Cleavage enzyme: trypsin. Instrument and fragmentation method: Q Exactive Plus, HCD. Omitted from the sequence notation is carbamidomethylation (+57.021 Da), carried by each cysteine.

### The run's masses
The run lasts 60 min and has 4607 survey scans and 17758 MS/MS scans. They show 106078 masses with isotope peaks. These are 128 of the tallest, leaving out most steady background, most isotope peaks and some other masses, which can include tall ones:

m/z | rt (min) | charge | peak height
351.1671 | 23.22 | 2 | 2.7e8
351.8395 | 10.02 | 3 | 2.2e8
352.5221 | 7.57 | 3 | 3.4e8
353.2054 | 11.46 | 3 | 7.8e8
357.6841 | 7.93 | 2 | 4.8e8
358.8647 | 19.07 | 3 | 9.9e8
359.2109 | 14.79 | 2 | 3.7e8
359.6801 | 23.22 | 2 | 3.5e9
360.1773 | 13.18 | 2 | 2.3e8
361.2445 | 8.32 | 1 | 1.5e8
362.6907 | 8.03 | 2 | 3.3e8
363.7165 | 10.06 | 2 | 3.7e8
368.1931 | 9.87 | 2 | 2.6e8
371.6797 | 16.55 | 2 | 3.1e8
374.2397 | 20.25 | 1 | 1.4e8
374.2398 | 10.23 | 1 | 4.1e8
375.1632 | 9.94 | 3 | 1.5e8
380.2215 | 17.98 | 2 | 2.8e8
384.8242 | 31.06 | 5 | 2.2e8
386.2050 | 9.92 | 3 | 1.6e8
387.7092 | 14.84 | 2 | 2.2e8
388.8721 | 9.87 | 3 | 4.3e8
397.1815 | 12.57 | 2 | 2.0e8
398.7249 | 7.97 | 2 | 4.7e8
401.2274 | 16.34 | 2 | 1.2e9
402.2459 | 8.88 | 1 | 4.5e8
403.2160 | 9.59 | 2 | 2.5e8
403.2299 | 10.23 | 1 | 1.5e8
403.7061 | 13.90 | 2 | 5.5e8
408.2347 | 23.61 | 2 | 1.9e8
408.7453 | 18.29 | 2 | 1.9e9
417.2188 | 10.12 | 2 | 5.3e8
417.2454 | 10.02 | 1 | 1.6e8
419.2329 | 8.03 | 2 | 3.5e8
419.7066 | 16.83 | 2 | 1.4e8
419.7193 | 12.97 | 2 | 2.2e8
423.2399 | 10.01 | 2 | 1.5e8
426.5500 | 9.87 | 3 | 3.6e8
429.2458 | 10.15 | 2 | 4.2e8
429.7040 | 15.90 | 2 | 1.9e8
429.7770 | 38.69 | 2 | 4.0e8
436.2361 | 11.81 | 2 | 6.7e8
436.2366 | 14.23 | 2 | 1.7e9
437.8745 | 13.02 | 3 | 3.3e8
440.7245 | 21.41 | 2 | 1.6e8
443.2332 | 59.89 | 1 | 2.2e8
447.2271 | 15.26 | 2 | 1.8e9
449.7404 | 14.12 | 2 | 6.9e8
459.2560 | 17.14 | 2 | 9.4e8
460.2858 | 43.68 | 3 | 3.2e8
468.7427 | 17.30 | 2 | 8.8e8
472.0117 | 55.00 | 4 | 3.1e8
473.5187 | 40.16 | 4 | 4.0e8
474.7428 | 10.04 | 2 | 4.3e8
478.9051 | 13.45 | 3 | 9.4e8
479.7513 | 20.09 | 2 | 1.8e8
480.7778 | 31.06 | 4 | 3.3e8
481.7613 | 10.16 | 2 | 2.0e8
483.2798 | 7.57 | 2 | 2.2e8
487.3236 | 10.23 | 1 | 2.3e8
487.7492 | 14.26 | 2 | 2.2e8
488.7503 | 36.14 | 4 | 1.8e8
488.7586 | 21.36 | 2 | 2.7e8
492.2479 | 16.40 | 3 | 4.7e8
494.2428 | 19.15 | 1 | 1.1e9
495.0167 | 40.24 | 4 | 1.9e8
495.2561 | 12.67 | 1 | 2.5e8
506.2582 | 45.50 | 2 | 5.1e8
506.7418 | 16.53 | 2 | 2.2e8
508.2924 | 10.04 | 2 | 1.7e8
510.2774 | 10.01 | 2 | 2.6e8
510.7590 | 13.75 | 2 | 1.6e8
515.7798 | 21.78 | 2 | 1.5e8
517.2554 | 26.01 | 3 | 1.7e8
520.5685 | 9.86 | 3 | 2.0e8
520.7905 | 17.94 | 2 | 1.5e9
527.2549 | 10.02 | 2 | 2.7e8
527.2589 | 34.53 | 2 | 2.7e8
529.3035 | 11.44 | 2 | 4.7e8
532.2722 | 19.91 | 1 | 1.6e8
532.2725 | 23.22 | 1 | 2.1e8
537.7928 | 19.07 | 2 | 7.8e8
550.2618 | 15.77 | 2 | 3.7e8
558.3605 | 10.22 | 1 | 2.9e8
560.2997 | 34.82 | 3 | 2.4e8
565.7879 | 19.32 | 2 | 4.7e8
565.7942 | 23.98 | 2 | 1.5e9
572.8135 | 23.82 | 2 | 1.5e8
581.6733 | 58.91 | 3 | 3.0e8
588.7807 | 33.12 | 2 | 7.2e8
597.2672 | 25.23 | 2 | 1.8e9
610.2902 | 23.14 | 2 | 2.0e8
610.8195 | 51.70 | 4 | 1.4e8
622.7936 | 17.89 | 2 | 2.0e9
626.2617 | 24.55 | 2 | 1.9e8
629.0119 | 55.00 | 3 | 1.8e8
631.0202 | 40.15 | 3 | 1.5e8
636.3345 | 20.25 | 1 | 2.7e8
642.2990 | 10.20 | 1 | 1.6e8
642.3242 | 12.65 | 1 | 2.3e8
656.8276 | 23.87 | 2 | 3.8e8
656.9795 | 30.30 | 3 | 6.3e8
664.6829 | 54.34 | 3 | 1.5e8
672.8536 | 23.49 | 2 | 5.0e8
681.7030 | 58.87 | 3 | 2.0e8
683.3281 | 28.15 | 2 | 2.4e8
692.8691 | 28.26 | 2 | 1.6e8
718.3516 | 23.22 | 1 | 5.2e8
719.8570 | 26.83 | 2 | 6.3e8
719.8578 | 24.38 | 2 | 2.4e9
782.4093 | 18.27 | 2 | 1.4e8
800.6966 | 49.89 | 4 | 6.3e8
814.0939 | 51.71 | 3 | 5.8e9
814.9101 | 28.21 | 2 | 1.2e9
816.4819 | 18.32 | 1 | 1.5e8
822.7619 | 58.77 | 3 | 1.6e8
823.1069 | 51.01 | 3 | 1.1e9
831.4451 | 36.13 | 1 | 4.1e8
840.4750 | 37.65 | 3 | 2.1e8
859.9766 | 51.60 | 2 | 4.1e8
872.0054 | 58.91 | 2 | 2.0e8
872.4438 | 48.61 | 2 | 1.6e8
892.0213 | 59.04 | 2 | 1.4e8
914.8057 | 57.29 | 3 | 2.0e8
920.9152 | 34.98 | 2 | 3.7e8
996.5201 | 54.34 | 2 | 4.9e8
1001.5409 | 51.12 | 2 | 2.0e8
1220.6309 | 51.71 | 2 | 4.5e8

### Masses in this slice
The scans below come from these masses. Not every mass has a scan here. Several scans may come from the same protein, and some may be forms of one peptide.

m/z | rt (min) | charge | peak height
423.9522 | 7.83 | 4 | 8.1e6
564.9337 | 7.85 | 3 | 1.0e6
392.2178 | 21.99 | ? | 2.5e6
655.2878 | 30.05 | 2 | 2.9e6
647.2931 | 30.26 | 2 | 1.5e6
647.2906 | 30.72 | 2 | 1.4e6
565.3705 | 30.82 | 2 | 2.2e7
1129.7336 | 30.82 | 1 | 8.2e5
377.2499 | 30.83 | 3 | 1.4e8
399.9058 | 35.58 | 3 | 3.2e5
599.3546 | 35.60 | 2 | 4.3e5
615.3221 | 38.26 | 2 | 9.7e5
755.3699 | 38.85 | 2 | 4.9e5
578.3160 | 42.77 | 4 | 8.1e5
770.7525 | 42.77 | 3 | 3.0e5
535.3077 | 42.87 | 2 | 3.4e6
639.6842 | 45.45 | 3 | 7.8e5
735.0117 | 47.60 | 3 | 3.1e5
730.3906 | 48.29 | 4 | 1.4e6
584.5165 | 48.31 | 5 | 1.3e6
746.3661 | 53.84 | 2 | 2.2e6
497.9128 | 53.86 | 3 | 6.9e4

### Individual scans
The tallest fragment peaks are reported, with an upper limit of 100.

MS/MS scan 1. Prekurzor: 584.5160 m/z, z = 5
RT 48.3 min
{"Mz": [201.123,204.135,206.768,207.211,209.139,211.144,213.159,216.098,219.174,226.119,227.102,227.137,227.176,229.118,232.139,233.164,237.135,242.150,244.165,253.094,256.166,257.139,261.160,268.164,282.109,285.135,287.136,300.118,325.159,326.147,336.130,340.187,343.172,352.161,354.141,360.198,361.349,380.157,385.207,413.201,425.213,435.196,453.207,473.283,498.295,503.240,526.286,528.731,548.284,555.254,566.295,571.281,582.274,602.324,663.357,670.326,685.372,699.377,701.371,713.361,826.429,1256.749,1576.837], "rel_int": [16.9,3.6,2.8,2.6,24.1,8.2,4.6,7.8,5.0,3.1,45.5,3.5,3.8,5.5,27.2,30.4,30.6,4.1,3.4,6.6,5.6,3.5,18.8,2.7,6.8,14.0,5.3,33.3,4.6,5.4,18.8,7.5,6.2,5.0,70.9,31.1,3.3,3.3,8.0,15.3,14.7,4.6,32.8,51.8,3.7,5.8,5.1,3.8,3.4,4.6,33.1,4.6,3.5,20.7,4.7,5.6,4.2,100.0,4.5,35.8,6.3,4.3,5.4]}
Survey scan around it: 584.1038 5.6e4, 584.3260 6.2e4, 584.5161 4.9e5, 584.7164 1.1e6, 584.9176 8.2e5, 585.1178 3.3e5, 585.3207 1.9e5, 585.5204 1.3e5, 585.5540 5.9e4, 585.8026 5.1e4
Peptide: TDHVLFIASGAFHVAKPSDLLPELQGR
Estimated confidence: fairly high, 90%
Explained peaks: 201.123 int DL-CO, 209.139 int HV-CO, 211.144 int LP, 213.159 int VL, 216.098 int ASG, 227.102 int PE, 227.176 int LL, 229.118 int DL, 232.139 y2, 233.164 int LF-CO, 237.135 int HV, 242.150 int LQ, 253.094 int DH, 257.139 int FH-CO, 261.160 int LF, 282.109 int PSD-H2O, 285.135 int FH, 287.136 int ASGA, 300.118 int PSD, 326.147 a3, 336.130 b3-H2O, 340.187 int LPE, 343.172 y3-NH3, 352.161 int DHV, 354.141 b3, 360.198 y3, 413.201 int PSDL, 425.213 a4, 435.196 b4-H2O, 453.207 b4, 473.283 y4, 526.286 int PSDLL, 548.284 b5-H2O, 566.295 b5, 602.324 y5, 699.377 y6, 713.361 b6

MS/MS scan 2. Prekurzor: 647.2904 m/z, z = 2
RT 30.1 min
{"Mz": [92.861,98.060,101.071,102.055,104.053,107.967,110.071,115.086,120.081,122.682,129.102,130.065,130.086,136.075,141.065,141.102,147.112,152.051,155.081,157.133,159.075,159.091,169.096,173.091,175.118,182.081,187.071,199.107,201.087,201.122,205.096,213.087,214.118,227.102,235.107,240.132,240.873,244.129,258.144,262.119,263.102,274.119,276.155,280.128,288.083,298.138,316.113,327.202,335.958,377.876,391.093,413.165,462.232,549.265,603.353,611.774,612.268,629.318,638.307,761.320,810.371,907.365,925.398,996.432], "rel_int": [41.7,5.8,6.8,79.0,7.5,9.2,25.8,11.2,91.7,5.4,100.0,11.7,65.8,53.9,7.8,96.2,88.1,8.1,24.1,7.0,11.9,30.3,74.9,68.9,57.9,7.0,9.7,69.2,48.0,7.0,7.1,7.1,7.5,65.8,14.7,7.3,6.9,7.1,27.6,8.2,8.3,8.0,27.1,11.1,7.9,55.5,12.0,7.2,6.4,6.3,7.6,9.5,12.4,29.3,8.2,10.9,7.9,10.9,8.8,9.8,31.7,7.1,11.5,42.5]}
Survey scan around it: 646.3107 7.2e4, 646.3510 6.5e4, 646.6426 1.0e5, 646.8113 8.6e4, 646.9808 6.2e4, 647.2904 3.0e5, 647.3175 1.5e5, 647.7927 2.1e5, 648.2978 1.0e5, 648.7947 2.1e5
Peptide: APEADGGFSWEK
Estimated confidence: high, 99%
Explained peaks: 102.055 imm(E), 120.081 imm(F), 129.102 y1-H2O, 130.086 y1-NH3, 141.102 a2, 147.112 y1, 159.075 int AD-CO, 159.091 imm(W), 169.096 b2, 173.091 int EA-CO, 187.071 int AD, 199.107 int PE-CO, 201.087 int EA, 205.096 int GF, 227.102 int PE, 235.107 int FS, 258.144 y2-H2O, 262.119 int GGF, 274.119 int SW, 276.155 y2, 280.128 b3-H2O, 298.138 b3, 316.113 int EAD, 413.165 int PEAD, 462.232 y3, 549.265 y4, 611.774 y11²⁺, 810.371 y7, 925.398 y8, 996.432 y9

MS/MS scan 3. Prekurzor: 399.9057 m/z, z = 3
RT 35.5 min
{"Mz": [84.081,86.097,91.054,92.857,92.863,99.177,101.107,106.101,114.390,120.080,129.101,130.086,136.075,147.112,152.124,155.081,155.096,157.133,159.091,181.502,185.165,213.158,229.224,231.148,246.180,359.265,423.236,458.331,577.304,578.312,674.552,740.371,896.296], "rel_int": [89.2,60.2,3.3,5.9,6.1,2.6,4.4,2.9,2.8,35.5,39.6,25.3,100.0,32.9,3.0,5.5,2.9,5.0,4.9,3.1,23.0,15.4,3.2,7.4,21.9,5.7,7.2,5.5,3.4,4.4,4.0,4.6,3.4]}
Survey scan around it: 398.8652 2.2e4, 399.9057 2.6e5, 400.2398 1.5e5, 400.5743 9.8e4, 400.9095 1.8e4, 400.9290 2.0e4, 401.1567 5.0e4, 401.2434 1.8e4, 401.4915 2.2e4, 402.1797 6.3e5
Peptide: KFFPGYVLVK
Estimated confidence: high, 99%
Explained peaks: 84.081 imm(K-NH3), 86.097 imm(L/I), 101.107 a1, 120.080 imm(F), 129.101 y1-H2O, 130.086 y1-NH3, 136.075 imm(Y), 147.112 y1, 155.081 int PG, 185.165 int VL-CO, 213.158 int VL, 246.180 y2, 359.265 y3, 423.236 b3, 458.331 y4, 577.304 b5, 740.371 b6

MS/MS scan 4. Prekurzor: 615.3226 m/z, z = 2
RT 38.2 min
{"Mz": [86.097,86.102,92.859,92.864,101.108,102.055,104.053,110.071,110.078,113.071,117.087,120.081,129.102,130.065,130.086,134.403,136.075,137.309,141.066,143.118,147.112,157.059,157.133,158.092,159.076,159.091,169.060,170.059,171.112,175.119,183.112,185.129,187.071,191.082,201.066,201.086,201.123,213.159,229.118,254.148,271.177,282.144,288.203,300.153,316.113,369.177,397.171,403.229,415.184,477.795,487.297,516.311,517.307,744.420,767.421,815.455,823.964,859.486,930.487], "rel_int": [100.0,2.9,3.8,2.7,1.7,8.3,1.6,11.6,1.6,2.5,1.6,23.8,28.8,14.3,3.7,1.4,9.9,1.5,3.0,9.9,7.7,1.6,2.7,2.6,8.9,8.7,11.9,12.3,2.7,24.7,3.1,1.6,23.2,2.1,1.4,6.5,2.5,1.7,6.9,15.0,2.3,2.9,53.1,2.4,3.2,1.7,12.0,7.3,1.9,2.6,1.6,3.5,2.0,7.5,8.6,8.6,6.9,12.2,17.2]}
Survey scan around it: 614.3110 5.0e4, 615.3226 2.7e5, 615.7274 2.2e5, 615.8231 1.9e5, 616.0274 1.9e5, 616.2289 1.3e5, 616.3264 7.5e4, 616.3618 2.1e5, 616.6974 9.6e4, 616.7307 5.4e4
Peptide: EGIDAEVIDLR
Estimated confidence: high, 99%
Explained peaks: 86.097 imm(L/I), 102.055 a1, 143.118 int GI-CO, 158.092 y1-NH3, 159.076 a2, 169.060 b2-H2O, 171.112 int GI, 175.119 y1, 187.071 b2, 201.086 int AE, 201.123 int ID-CO, 213.159 int VI, 229.118 int ID, 271.177 y2-NH3, 282.144 b3-H2O, 288.203 y2, 300.153 b3, 316.113 int DAE, 397.171 b4-H2O, 403.229 y3, 415.184 b4, 516.311 y4, 744.420 y6, 815.455 y7, 930.487 y8

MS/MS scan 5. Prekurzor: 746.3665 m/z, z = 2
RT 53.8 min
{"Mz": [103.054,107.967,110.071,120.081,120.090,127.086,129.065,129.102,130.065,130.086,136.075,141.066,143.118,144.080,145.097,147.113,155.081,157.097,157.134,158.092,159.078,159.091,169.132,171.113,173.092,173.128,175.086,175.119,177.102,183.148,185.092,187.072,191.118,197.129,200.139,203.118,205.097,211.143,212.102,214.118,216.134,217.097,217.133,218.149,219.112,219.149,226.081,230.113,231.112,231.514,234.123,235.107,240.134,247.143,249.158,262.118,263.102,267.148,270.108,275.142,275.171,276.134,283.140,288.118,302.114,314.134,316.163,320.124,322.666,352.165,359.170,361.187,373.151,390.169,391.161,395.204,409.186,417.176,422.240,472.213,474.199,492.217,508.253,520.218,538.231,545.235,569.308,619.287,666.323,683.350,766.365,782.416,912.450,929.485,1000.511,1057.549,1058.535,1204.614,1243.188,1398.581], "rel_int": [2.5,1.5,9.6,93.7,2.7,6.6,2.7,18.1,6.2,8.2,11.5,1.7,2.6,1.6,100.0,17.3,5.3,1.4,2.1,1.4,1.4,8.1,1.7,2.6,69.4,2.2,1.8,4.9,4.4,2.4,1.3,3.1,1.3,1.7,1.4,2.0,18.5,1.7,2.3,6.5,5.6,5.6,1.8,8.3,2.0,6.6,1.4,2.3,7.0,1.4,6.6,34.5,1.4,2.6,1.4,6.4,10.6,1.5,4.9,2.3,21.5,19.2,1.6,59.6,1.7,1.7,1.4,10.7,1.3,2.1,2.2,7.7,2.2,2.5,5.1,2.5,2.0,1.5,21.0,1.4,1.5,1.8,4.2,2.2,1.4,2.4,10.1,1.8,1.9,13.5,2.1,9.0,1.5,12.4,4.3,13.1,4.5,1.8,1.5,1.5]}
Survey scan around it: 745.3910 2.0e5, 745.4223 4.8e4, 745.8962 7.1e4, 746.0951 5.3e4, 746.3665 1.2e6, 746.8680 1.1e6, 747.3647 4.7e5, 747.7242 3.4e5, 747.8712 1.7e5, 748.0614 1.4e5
Peptide: TADFGAFVNFFGAK
Estimated confidence: high, 99%
Explained peaks: 120.081 imm(F), 129.065 int GA, 129.102 y1-H2O, 130.086 y1-NH3, 145.097 a2, 147.113 y1, 155.081 b2-H2O, 159.078 int AD-CO, 173.092 b2, 177.102 int FG-CO, 187.072 int AD, 191.118 int AF-CO, 200.139 y2-H2O, 205.097 int FG, 214.118 int VN, 218.149 y2, 219.112 int AF, 219.149 int FV-CO, 234.123 int NF-CO, 235.107 int DF-CO, 247.143 int FV, 262.118 int NF, 263.102 int DF, 270.108 b3-H2O, 275.171 y3, 276.134 int FGA, 288.118 b3, 320.124 int DFG, 352.165 int FFG, 361.187 int FVN, 391.161 int ADFG, 409.186 int NFF, 417.176 b4-H2O, 422.240 y4, 474.199 b5-H2O, 508.253 int FVNF, 545.235 b6-H2O, 569.308 y5, 666.323 y6-NH3, 683.350 y6, 782.416 y7, 912.450 y8-NH3, 929.485 y8, 1000.511 y9, 1057.549 y10, 1204.614 y11

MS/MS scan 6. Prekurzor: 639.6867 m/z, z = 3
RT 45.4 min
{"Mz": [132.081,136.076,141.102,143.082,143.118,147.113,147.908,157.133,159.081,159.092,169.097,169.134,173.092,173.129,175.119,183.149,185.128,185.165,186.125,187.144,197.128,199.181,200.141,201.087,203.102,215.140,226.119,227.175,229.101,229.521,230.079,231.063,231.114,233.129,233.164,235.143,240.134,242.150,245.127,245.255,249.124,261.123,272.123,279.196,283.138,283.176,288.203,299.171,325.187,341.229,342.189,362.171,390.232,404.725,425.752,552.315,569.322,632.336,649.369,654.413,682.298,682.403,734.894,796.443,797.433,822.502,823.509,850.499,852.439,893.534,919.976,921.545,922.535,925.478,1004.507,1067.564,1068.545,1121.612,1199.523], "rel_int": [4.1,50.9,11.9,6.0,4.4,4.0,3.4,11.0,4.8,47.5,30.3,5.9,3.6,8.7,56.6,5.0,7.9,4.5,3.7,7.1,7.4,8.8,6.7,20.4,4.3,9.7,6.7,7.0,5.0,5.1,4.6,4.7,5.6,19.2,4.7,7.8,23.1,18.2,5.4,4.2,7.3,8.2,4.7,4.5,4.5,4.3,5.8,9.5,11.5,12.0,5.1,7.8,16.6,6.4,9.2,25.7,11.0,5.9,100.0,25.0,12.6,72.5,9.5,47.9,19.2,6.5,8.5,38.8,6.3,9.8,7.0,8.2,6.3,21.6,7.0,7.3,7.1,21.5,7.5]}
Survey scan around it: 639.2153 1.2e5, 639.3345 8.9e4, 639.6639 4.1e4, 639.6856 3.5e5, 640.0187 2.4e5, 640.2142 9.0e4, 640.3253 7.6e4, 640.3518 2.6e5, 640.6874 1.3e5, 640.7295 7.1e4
Peptide: AIRPMLPAAAEFPYTLR
Estimated confidence: high, 99%
Explained peaks: 136.076 imm(Y), 141.102 int PA-CO, 143.082 int AA, 157.133 a2, 169.097 int PA, 173.092 int AE-CO, 175.119 y1, 185.128 b2, 186.125 y3-H2O²⁺, 187.144 int TL-CO, 197.128 int TL-H2O, 201.087 int AE, 215.140 int TL, 229.101 int PM, 233.129 int PY-CO, 240.134 int PAA, 245.127 int FP, 261.123 int PY, 272.123 int AAE, 288.203 y2, 325.187 y5²⁺, 341.229 b3, 362.171 int PYT, 390.232 b7²⁺, 425.752 b8²⁺, 552.315 y4, 569.322 b5, 632.336 y5-NH3, 649.369 y5, 654.413 a6, 682.403 b6, 796.443 y6, 822.502 a8, 850.499 b8, 893.534 a9, 921.545 b9, 925.478 y7, 1067.564 y9, 1121.612 b11

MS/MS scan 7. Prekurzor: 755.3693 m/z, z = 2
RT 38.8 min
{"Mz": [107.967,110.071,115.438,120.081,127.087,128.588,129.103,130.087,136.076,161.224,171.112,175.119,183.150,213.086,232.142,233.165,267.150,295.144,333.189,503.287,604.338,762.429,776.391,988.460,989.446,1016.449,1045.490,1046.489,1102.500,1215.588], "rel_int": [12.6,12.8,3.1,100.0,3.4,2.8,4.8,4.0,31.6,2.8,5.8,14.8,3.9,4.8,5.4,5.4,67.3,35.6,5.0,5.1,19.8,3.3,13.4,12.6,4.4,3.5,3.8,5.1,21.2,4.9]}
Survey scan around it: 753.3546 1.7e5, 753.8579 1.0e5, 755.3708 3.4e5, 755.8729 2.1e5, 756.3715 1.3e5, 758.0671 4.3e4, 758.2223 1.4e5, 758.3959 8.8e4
Peptide: no reliable match

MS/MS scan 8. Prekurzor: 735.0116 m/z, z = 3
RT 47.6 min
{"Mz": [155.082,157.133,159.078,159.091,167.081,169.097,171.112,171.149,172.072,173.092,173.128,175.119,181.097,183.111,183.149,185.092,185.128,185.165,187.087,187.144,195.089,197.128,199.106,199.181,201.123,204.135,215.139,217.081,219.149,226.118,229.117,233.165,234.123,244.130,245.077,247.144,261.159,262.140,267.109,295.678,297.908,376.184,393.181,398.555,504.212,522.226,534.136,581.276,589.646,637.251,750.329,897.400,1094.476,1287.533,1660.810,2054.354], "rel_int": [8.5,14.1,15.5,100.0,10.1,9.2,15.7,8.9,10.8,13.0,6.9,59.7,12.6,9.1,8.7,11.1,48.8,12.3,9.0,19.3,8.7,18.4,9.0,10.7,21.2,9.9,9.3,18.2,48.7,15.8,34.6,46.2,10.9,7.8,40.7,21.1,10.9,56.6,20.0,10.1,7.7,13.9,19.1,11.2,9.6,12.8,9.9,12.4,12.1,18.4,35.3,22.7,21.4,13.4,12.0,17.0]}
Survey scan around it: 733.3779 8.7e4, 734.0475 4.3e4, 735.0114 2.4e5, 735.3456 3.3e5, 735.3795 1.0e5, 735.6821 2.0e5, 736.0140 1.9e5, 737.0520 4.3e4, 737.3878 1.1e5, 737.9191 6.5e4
Peptide: EAIHEVENN[+0.9840]GIVFIDEMDK
Estimated confidence: medium, 80%
Competing matches: EAIHEVEN[+0.9840]NGIVFIDEMDK - very low, 10%
Explained peaks, assuming the first: 173.092 a2, 226.118 b4²⁺, 244.130 y2-H2O, 262.140 y2, 376.184 int FID, 393.181 y3, 504.212 y4-H2O, 522.226 y4, 637.251 y5, 750.329 y6, 897.400 y7, 1094.476 b10

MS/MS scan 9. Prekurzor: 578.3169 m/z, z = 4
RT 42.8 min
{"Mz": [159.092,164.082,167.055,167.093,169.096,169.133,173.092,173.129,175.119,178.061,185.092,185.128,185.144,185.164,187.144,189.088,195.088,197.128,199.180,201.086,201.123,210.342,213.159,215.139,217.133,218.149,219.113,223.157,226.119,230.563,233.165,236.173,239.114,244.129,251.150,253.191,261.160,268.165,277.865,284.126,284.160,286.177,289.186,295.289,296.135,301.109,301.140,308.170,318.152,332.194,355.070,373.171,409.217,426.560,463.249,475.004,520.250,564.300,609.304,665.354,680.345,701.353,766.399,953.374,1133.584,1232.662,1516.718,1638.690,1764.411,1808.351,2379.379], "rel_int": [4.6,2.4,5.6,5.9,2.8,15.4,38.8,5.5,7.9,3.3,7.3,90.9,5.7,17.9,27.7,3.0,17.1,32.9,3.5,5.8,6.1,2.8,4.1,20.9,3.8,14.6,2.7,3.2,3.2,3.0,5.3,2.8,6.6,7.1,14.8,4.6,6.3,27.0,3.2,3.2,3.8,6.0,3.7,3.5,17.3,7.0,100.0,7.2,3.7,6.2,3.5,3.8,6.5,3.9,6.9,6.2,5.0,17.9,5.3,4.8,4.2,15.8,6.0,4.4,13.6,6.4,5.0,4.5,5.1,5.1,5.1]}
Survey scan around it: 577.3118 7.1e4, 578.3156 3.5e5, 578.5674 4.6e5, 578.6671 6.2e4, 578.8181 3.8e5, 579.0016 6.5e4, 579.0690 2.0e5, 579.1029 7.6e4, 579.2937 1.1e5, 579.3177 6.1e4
Peptide: LALTAAETGHLVFATLHTSSAAK
Estimated confidence: fairly high, 90%
Explained peaks: 185.128 b2, 201.123 y2-NH3, 218.149 y2, 226.119 int TAA-H2O, 244.129 int TAA, 268.165 int ALT-H2O, 286.177 int ALT, 289.186 y3, 296.135 int TGH, 308.170 int GHL, 373.171 int TAAE, 409.217 int TGHL, 463.249 y5, 564.300 y6, 701.353 y7, 1133.584 y11, 1232.662 y12

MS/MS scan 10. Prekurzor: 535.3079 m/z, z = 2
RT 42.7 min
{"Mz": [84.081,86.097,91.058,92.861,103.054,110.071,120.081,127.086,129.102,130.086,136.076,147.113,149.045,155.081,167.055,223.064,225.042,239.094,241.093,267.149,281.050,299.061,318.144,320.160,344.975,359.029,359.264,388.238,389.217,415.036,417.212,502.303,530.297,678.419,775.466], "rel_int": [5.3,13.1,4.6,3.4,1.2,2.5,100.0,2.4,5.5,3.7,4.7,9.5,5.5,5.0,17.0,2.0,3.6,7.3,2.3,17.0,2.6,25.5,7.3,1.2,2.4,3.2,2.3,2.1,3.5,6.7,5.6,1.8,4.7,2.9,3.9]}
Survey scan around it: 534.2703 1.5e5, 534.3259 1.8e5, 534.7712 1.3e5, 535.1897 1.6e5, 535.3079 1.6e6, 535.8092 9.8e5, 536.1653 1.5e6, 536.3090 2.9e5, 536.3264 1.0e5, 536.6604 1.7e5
Peptide: FFPGYVLVK
Estimated confidence: fairly high, 95%
Explained peaks: 84.081 imm(K-NH3), 86.097 imm(L/I), 120.081 imm(F), 127.086 int PG-CO, 129.102 y1-H2O, 130.086 y1-NH3, 136.076 imm(Y), 147.113 y1, 155.081 int PG, 267.149 a2, 318.144 int PGY, 320.160 int GYV, 359.264 y3, 388.238 y7²⁺, 417.212 int PGYV, 530.297 int PGYVL, 678.419 y6, 775.466 y7

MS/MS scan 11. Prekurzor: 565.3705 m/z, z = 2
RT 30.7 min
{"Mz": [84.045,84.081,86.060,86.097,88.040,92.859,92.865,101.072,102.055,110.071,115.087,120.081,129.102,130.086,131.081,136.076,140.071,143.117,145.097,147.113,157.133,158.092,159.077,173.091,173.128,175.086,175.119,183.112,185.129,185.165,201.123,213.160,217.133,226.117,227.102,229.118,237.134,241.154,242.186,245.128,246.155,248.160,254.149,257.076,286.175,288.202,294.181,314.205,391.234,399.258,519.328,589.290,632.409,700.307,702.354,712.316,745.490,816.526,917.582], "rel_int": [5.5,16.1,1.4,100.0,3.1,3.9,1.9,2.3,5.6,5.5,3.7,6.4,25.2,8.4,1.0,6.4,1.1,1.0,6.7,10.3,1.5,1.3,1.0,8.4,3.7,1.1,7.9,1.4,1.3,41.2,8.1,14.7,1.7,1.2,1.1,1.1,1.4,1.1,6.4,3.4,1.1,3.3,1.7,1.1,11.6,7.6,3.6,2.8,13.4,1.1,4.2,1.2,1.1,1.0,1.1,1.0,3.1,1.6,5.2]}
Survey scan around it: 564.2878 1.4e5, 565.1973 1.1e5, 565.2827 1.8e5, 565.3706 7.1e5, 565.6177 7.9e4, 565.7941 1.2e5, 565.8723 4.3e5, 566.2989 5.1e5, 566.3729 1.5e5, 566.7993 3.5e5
Peptide: IVTAIIKPFK
Estimated confidence: high, 99%
Explained peaks: 84.081 imm(K-NH3), 86.097 imm(L/I), 120.081 imm(F), 129.102 y1-H2O, 130.086 y1-NH3, 145.097 int TA-CO, 147.113 y1, 157.133 int AI-CO, 173.091 int TA, 173.128 int VT-CO, 183.112 int VT-H2O, 185.129 int AI, 185.165 a2, 201.123 int VT, 213.160 b2, 217.133 int PF-CO, 242.186 int IK, 245.128 int PF, 286.175 int TAI, 294.181 y2, 314.205 b3, 391.234 y3, 399.258 int TAII, 519.328 y4, 632.409 y5, 745.490 y6, 816.526 y7, 917.582 y8

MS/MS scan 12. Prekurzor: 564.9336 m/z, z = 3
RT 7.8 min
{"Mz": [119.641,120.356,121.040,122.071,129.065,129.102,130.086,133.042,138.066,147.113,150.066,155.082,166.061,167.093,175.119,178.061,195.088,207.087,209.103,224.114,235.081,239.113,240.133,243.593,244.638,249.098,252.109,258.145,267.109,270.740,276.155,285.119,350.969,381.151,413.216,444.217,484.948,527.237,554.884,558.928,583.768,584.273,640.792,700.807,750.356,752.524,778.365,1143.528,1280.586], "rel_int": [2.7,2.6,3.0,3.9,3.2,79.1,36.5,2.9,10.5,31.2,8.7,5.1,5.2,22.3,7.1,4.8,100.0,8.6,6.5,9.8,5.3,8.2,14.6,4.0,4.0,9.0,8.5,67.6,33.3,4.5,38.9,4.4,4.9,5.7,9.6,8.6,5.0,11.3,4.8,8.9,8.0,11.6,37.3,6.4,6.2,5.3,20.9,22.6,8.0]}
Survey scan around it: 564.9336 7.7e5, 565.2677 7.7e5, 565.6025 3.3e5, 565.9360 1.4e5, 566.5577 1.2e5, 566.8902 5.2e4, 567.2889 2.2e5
Peptide: HGTERPGSCALNHEK
Estimated confidence: high, 99%
Explained peaks: 129.102 y1-H2O, 130.086 y1-NH3, 133.042 imm(C(cam)), 147.113 y1, 155.082 int PG, 167.093 a2, 195.088 b2, 224.114 int NH-CO, 239.113 int HE-CO, 249.098 int HE-H2O, 252.109 int NH, 258.145 y2-H2O, 267.109 int HE, 276.155 y2, 381.151 int NHE, 413.216 y3, 444.217 int GTER, 527.237 b10²⁺, 558.928 prec-H2O³⁺, 583.768 b11²⁺, 640.792 b12²⁺, 700.807 b13-NH3²⁺, 778.365 y14²⁺, 1280.586 b12

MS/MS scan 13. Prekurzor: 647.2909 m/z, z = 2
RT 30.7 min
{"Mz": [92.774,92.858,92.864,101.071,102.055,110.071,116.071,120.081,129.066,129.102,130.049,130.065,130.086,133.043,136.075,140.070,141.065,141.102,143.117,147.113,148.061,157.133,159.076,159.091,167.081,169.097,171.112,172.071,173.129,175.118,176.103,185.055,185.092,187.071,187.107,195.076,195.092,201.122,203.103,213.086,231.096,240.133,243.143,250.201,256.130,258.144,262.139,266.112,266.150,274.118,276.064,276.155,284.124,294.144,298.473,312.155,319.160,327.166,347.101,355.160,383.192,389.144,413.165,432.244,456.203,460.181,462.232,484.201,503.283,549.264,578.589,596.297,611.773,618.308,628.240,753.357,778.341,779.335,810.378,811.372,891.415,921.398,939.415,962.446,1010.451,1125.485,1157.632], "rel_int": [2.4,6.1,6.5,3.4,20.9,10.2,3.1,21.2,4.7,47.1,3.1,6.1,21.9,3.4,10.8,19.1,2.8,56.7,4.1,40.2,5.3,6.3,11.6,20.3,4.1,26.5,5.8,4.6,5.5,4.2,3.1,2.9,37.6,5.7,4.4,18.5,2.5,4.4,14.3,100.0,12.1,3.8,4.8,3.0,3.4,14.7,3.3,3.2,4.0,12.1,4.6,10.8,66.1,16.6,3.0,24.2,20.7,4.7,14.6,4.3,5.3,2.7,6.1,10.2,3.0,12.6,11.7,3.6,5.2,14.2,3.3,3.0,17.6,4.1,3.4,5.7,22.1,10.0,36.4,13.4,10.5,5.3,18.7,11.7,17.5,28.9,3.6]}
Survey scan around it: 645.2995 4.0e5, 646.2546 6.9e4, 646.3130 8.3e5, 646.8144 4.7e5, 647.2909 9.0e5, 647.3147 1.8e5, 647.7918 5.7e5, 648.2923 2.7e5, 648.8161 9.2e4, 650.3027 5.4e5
The same precursor as scan 2. Shared peaks include that scan's b2, y1, y2, y3, y4, y7 and y11²⁺.
Peptide: APEADGGFSWEK
Estimated confidence: high, 98%
Explained peaks: 102.055 imm(E), 120.081 imm(F), 129.102 y1-H2O, 130.086 y1-NH3, 141.102 a2, 147.113 y1, 159.091 imm(W), 169.097 b2, 258.144 y2-H2O, 276.155 y2, 413.165 int PEAD, 462.232 y3, 484.201 b5, 549.264 y4, 611.773 y11²⁺, 753.357 y6, 810.378 y7, 1125.485 y10

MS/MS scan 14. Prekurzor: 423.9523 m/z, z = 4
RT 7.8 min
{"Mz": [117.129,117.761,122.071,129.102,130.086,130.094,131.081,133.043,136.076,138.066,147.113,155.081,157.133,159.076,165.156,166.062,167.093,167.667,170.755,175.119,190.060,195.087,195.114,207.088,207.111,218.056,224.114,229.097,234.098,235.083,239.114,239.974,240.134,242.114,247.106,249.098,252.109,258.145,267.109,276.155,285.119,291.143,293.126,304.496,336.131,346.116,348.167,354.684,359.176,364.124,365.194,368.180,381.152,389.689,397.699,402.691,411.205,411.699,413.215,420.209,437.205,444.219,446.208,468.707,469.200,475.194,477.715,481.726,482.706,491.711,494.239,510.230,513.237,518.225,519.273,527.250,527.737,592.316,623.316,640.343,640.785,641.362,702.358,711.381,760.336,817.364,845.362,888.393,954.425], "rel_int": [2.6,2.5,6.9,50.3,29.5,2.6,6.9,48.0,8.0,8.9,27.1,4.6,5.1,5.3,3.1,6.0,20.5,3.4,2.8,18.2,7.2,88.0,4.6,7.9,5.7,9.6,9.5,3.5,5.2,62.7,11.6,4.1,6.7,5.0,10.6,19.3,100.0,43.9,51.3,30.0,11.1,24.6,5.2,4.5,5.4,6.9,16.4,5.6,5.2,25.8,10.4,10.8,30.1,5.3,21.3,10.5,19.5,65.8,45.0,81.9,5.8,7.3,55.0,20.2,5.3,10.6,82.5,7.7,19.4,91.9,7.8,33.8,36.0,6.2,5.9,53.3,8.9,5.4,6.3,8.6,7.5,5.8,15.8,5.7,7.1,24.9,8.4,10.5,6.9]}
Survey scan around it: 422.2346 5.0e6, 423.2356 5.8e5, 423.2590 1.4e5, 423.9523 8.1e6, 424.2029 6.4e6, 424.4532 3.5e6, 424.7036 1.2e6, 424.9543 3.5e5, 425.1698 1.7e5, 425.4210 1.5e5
The same neutral mass as scan 12, in a different charge state and at about the same time. Recurring here: that scan's b2, y1, y2 and y3.
Peptide: HGTERPGSCALNHEK
Estimated confidence: high, 99%
Explained peaks: 129.102 y1-H2O, 130.086 y1-NH3, 133.043 imm(C(cam)), 147.113 y1, 167.093 a2, 195.087 b2, 207.111 y3²⁺, 242.114 int PGS, 258.145 y2-H2O, 276.155 y2, 291.143 b5²⁺, 359.176 b7-H2O²⁺, 365.194 int LNH, 368.180 b7²⁺, 381.152 int NHE, 389.689 y14⁴⁺, 402.691 b8-H2O²⁺, 411.699 b8²⁺, 413.215 y3, 444.219 int GTER, 482.706 b9-H2O²⁺, 491.711 b9²⁺, 494.239 int LNHE, 510.230 y4-NH3, 518.225 b10-H2O²⁺, 623.316 y5-NH3, 640.343 y5, 711.381 y6

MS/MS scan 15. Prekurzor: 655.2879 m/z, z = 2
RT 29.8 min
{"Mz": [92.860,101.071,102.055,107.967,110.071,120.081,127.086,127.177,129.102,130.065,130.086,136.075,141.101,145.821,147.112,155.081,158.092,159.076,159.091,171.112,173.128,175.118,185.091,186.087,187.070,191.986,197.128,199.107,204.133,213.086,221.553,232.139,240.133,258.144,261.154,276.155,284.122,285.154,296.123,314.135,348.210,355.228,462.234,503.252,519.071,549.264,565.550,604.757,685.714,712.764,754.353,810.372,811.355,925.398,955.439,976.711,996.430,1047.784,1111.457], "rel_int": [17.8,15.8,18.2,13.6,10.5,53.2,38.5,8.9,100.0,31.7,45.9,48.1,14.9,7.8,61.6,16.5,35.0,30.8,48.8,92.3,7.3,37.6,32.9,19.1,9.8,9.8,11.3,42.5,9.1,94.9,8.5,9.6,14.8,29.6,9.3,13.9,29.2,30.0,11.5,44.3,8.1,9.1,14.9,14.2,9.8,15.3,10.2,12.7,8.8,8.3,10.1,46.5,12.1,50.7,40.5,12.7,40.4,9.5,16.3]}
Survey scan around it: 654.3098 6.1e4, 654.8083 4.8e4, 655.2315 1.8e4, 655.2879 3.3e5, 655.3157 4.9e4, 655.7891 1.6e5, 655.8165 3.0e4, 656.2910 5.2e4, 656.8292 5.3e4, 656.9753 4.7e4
Peptide: TPDADGGFSWEK
Estimated confidence: high, 99%
Explained peaks: 102.055 imm(E), 120.081 imm(F), 129.102 y1-H2O, 130.086 y1-NH3, 147.112 y1, 159.076 int DA-CO, 159.091 imm(W), 171.112 a2, 185.091 int PD-CO, 187.070 int DA, 199.107 b2, 213.086 int PD, 258.144 y2-H2O, 276.155 y2, 284.122 int PDA, 296.123 b3-H2O, 314.135 b3, 462.234 y3, 549.264 y4, 604.757 y11²⁺, 810.372 y7, 925.398 y8, 996.430 y9, 1111.457 y10

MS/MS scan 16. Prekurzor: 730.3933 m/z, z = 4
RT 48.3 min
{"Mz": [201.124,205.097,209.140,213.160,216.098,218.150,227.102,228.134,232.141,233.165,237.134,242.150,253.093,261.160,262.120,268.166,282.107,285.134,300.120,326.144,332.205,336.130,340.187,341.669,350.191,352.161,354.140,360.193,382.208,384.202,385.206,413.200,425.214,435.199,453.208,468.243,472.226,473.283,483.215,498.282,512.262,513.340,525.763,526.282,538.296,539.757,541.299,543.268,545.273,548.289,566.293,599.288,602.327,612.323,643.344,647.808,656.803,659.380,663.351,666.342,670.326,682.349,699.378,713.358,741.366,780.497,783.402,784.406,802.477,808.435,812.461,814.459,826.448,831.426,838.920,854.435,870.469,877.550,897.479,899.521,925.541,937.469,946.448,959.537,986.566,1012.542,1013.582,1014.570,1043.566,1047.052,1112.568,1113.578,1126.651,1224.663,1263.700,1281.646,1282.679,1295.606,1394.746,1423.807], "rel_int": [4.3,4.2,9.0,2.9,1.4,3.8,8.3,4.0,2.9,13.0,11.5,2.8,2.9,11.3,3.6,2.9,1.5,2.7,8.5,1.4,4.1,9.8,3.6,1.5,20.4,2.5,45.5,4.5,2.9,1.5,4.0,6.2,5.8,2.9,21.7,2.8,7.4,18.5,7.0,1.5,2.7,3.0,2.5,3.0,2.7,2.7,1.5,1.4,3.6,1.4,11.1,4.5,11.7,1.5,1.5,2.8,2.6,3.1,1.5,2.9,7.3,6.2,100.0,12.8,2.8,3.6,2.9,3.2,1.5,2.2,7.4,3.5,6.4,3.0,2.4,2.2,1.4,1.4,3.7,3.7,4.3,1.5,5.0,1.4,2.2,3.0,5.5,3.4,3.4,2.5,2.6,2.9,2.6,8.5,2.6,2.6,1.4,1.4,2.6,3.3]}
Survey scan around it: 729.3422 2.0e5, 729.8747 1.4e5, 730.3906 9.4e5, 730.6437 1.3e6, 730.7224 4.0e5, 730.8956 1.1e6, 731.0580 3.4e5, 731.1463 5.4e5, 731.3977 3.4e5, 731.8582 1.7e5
The same neutral mass as scan 1, at another charge and at about the same time. The peaks in common include that scan's b4, b5, b6, y2, y3, y4, y5 and y6.
Peptide: TDHVLFIASGAFHVAKPSDLLPELQGR
Estimated confidence: high, 99%
Explained peaks: 209.140 int HV-CO, 213.160 int VL, 216.098 int ASG, 227.102 int PE, 232.141 y2, 233.165 int LF-CO, 237.134 int HV, 242.150 int LQ, 253.093 int DH, 261.160 int LF, 282.107 int PSD-H2O, 285.134 int FH, 300.120 int PSD, 326.144 a3, 336.130 b3-H2O, 340.187 int LPE, 350.191 y6²⁺, 352.161 int DHV, 354.140 b3, 360.193 y3, 384.202 int FHV, 413.200 int PSDL, 425.214 a4, 435.199 b4-H2O, 453.208 b4, 468.243 int PELQ, 473.283 y4, 512.262 b10-H2O²⁺, 538.296 a5, 548.289 b5-H2O, 566.293 b5, 602.327 y5, 682.349 y6-NH3, 699.378 y6, 713.358 b6, 808.435 b7-H2O, 812.461 y7, 826.448 b7, 897.479 b8, 925.541 y8, 1047.052 y20²⁺, 1112.568 b11, 1113.578 b11 iso1, 1224.663 y11, 1423.807 y13

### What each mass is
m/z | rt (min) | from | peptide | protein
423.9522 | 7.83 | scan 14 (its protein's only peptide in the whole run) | HGTERPGSCALNHEK | peptide-methionine (R)-S-oxide reductase (A0A9W6GXA7) (rests on one peptide)
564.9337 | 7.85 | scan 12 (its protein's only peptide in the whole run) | HGTERPGSCALNHEK | peptide-methionine (R)-S-oxide reductase (A0A9W6GXA7) (rests on one peptide)
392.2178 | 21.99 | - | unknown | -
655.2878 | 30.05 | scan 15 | TPDADGGFSWEK | a variant or close relative of Methionine adenosyltransferase (A0A9W6GTY3)
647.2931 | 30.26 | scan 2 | APEADGGFSWEK | Methionine adenosyltransferase (A0A9W6GTY3)
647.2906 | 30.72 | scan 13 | APEADGGFSWEK | Methionine adenosyltransferase (A0A9W6GTY3)
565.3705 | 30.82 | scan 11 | IVTAIIKPFK | Nitrogen regulatory protein P-II (A0A9W6LRZ1)
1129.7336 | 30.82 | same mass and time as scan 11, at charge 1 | IVTAIIKPFK | Nitrogen regulatory protein P-II (A0A9W6LRZ1)
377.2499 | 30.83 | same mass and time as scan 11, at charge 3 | IVTAIIKPFK | Nitrogen regulatory protein P-II (A0A9W6LRZ1)
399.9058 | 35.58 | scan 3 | KFFPGYVLVK | nusG
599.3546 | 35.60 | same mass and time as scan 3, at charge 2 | KFFPGYVLVK | nusG
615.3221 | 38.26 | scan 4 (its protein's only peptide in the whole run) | EGIDAEVIDLR | a variant or close relative of pdhB (rests on one peptide)
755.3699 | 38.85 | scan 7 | unknown | -
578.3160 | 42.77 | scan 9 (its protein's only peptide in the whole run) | LALTAAETGHLVFATLHTSSAAK | Type IV pilus twitching motility protein PilT (A0A7G6US61) (rests on one peptide)
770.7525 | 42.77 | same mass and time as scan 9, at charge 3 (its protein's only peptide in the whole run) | LALTAAETGHLVFATLHTSSAAK | Type IV pilus twitching motility protein PilT (A0A7G6US61) (rests on one peptide)
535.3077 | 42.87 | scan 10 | FFPGYVLVK | nusG
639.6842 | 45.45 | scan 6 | AIRPMLPAAAEFPYTLR | pnp
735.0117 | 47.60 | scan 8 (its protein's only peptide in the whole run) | EAIHEVENN[+0.9840]GIVFIDEMDK (uncertain) | hslU (rests on one peptide)
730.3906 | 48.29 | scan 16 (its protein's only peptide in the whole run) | TDHVLFIASGAFHVAKPSDLLPELQGR | hslU (rests on one peptide)
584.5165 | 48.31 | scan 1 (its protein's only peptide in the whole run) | TDHVLFIASGAFHVAKPSDLLPELQGR | hslU (rests on one peptide)
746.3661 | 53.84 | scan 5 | TADFGAFVNFFGAK | pnp
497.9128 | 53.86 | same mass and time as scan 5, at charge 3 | TADFGAFVNFFGAK | pnp

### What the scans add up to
- Scans 1, 8 and 16: 2 peptides of ATP-dependent protease ATPase subunit HslU (hslU, A0A9W6GT50, Methylocystis echinoides). These scans cover residues 234-252 and 291-317 of its 435 residues.
- Scans 2, 13 and 15: 2 peptides of Methionine adenosyltransferase (metK_1, A0A9W6GTY3, Methylocystis echinoides) or of its close relatives.
- Scans 3 and 10: 2 peptides of Transcription termination/antitermination protein NusG (nusG, A0A9W6LQP9, Methylocystis echinoides). These scans cover residues 59-68 of its 177 residues.
- Scans 5 and 6: 2 peptides of Polyribonucleotide nucleotidyltransferase (pnp, A0ABX6EIL4, Methylocystis rosea). These scans cover residues 411-427 and 633-646 of its 716 residues.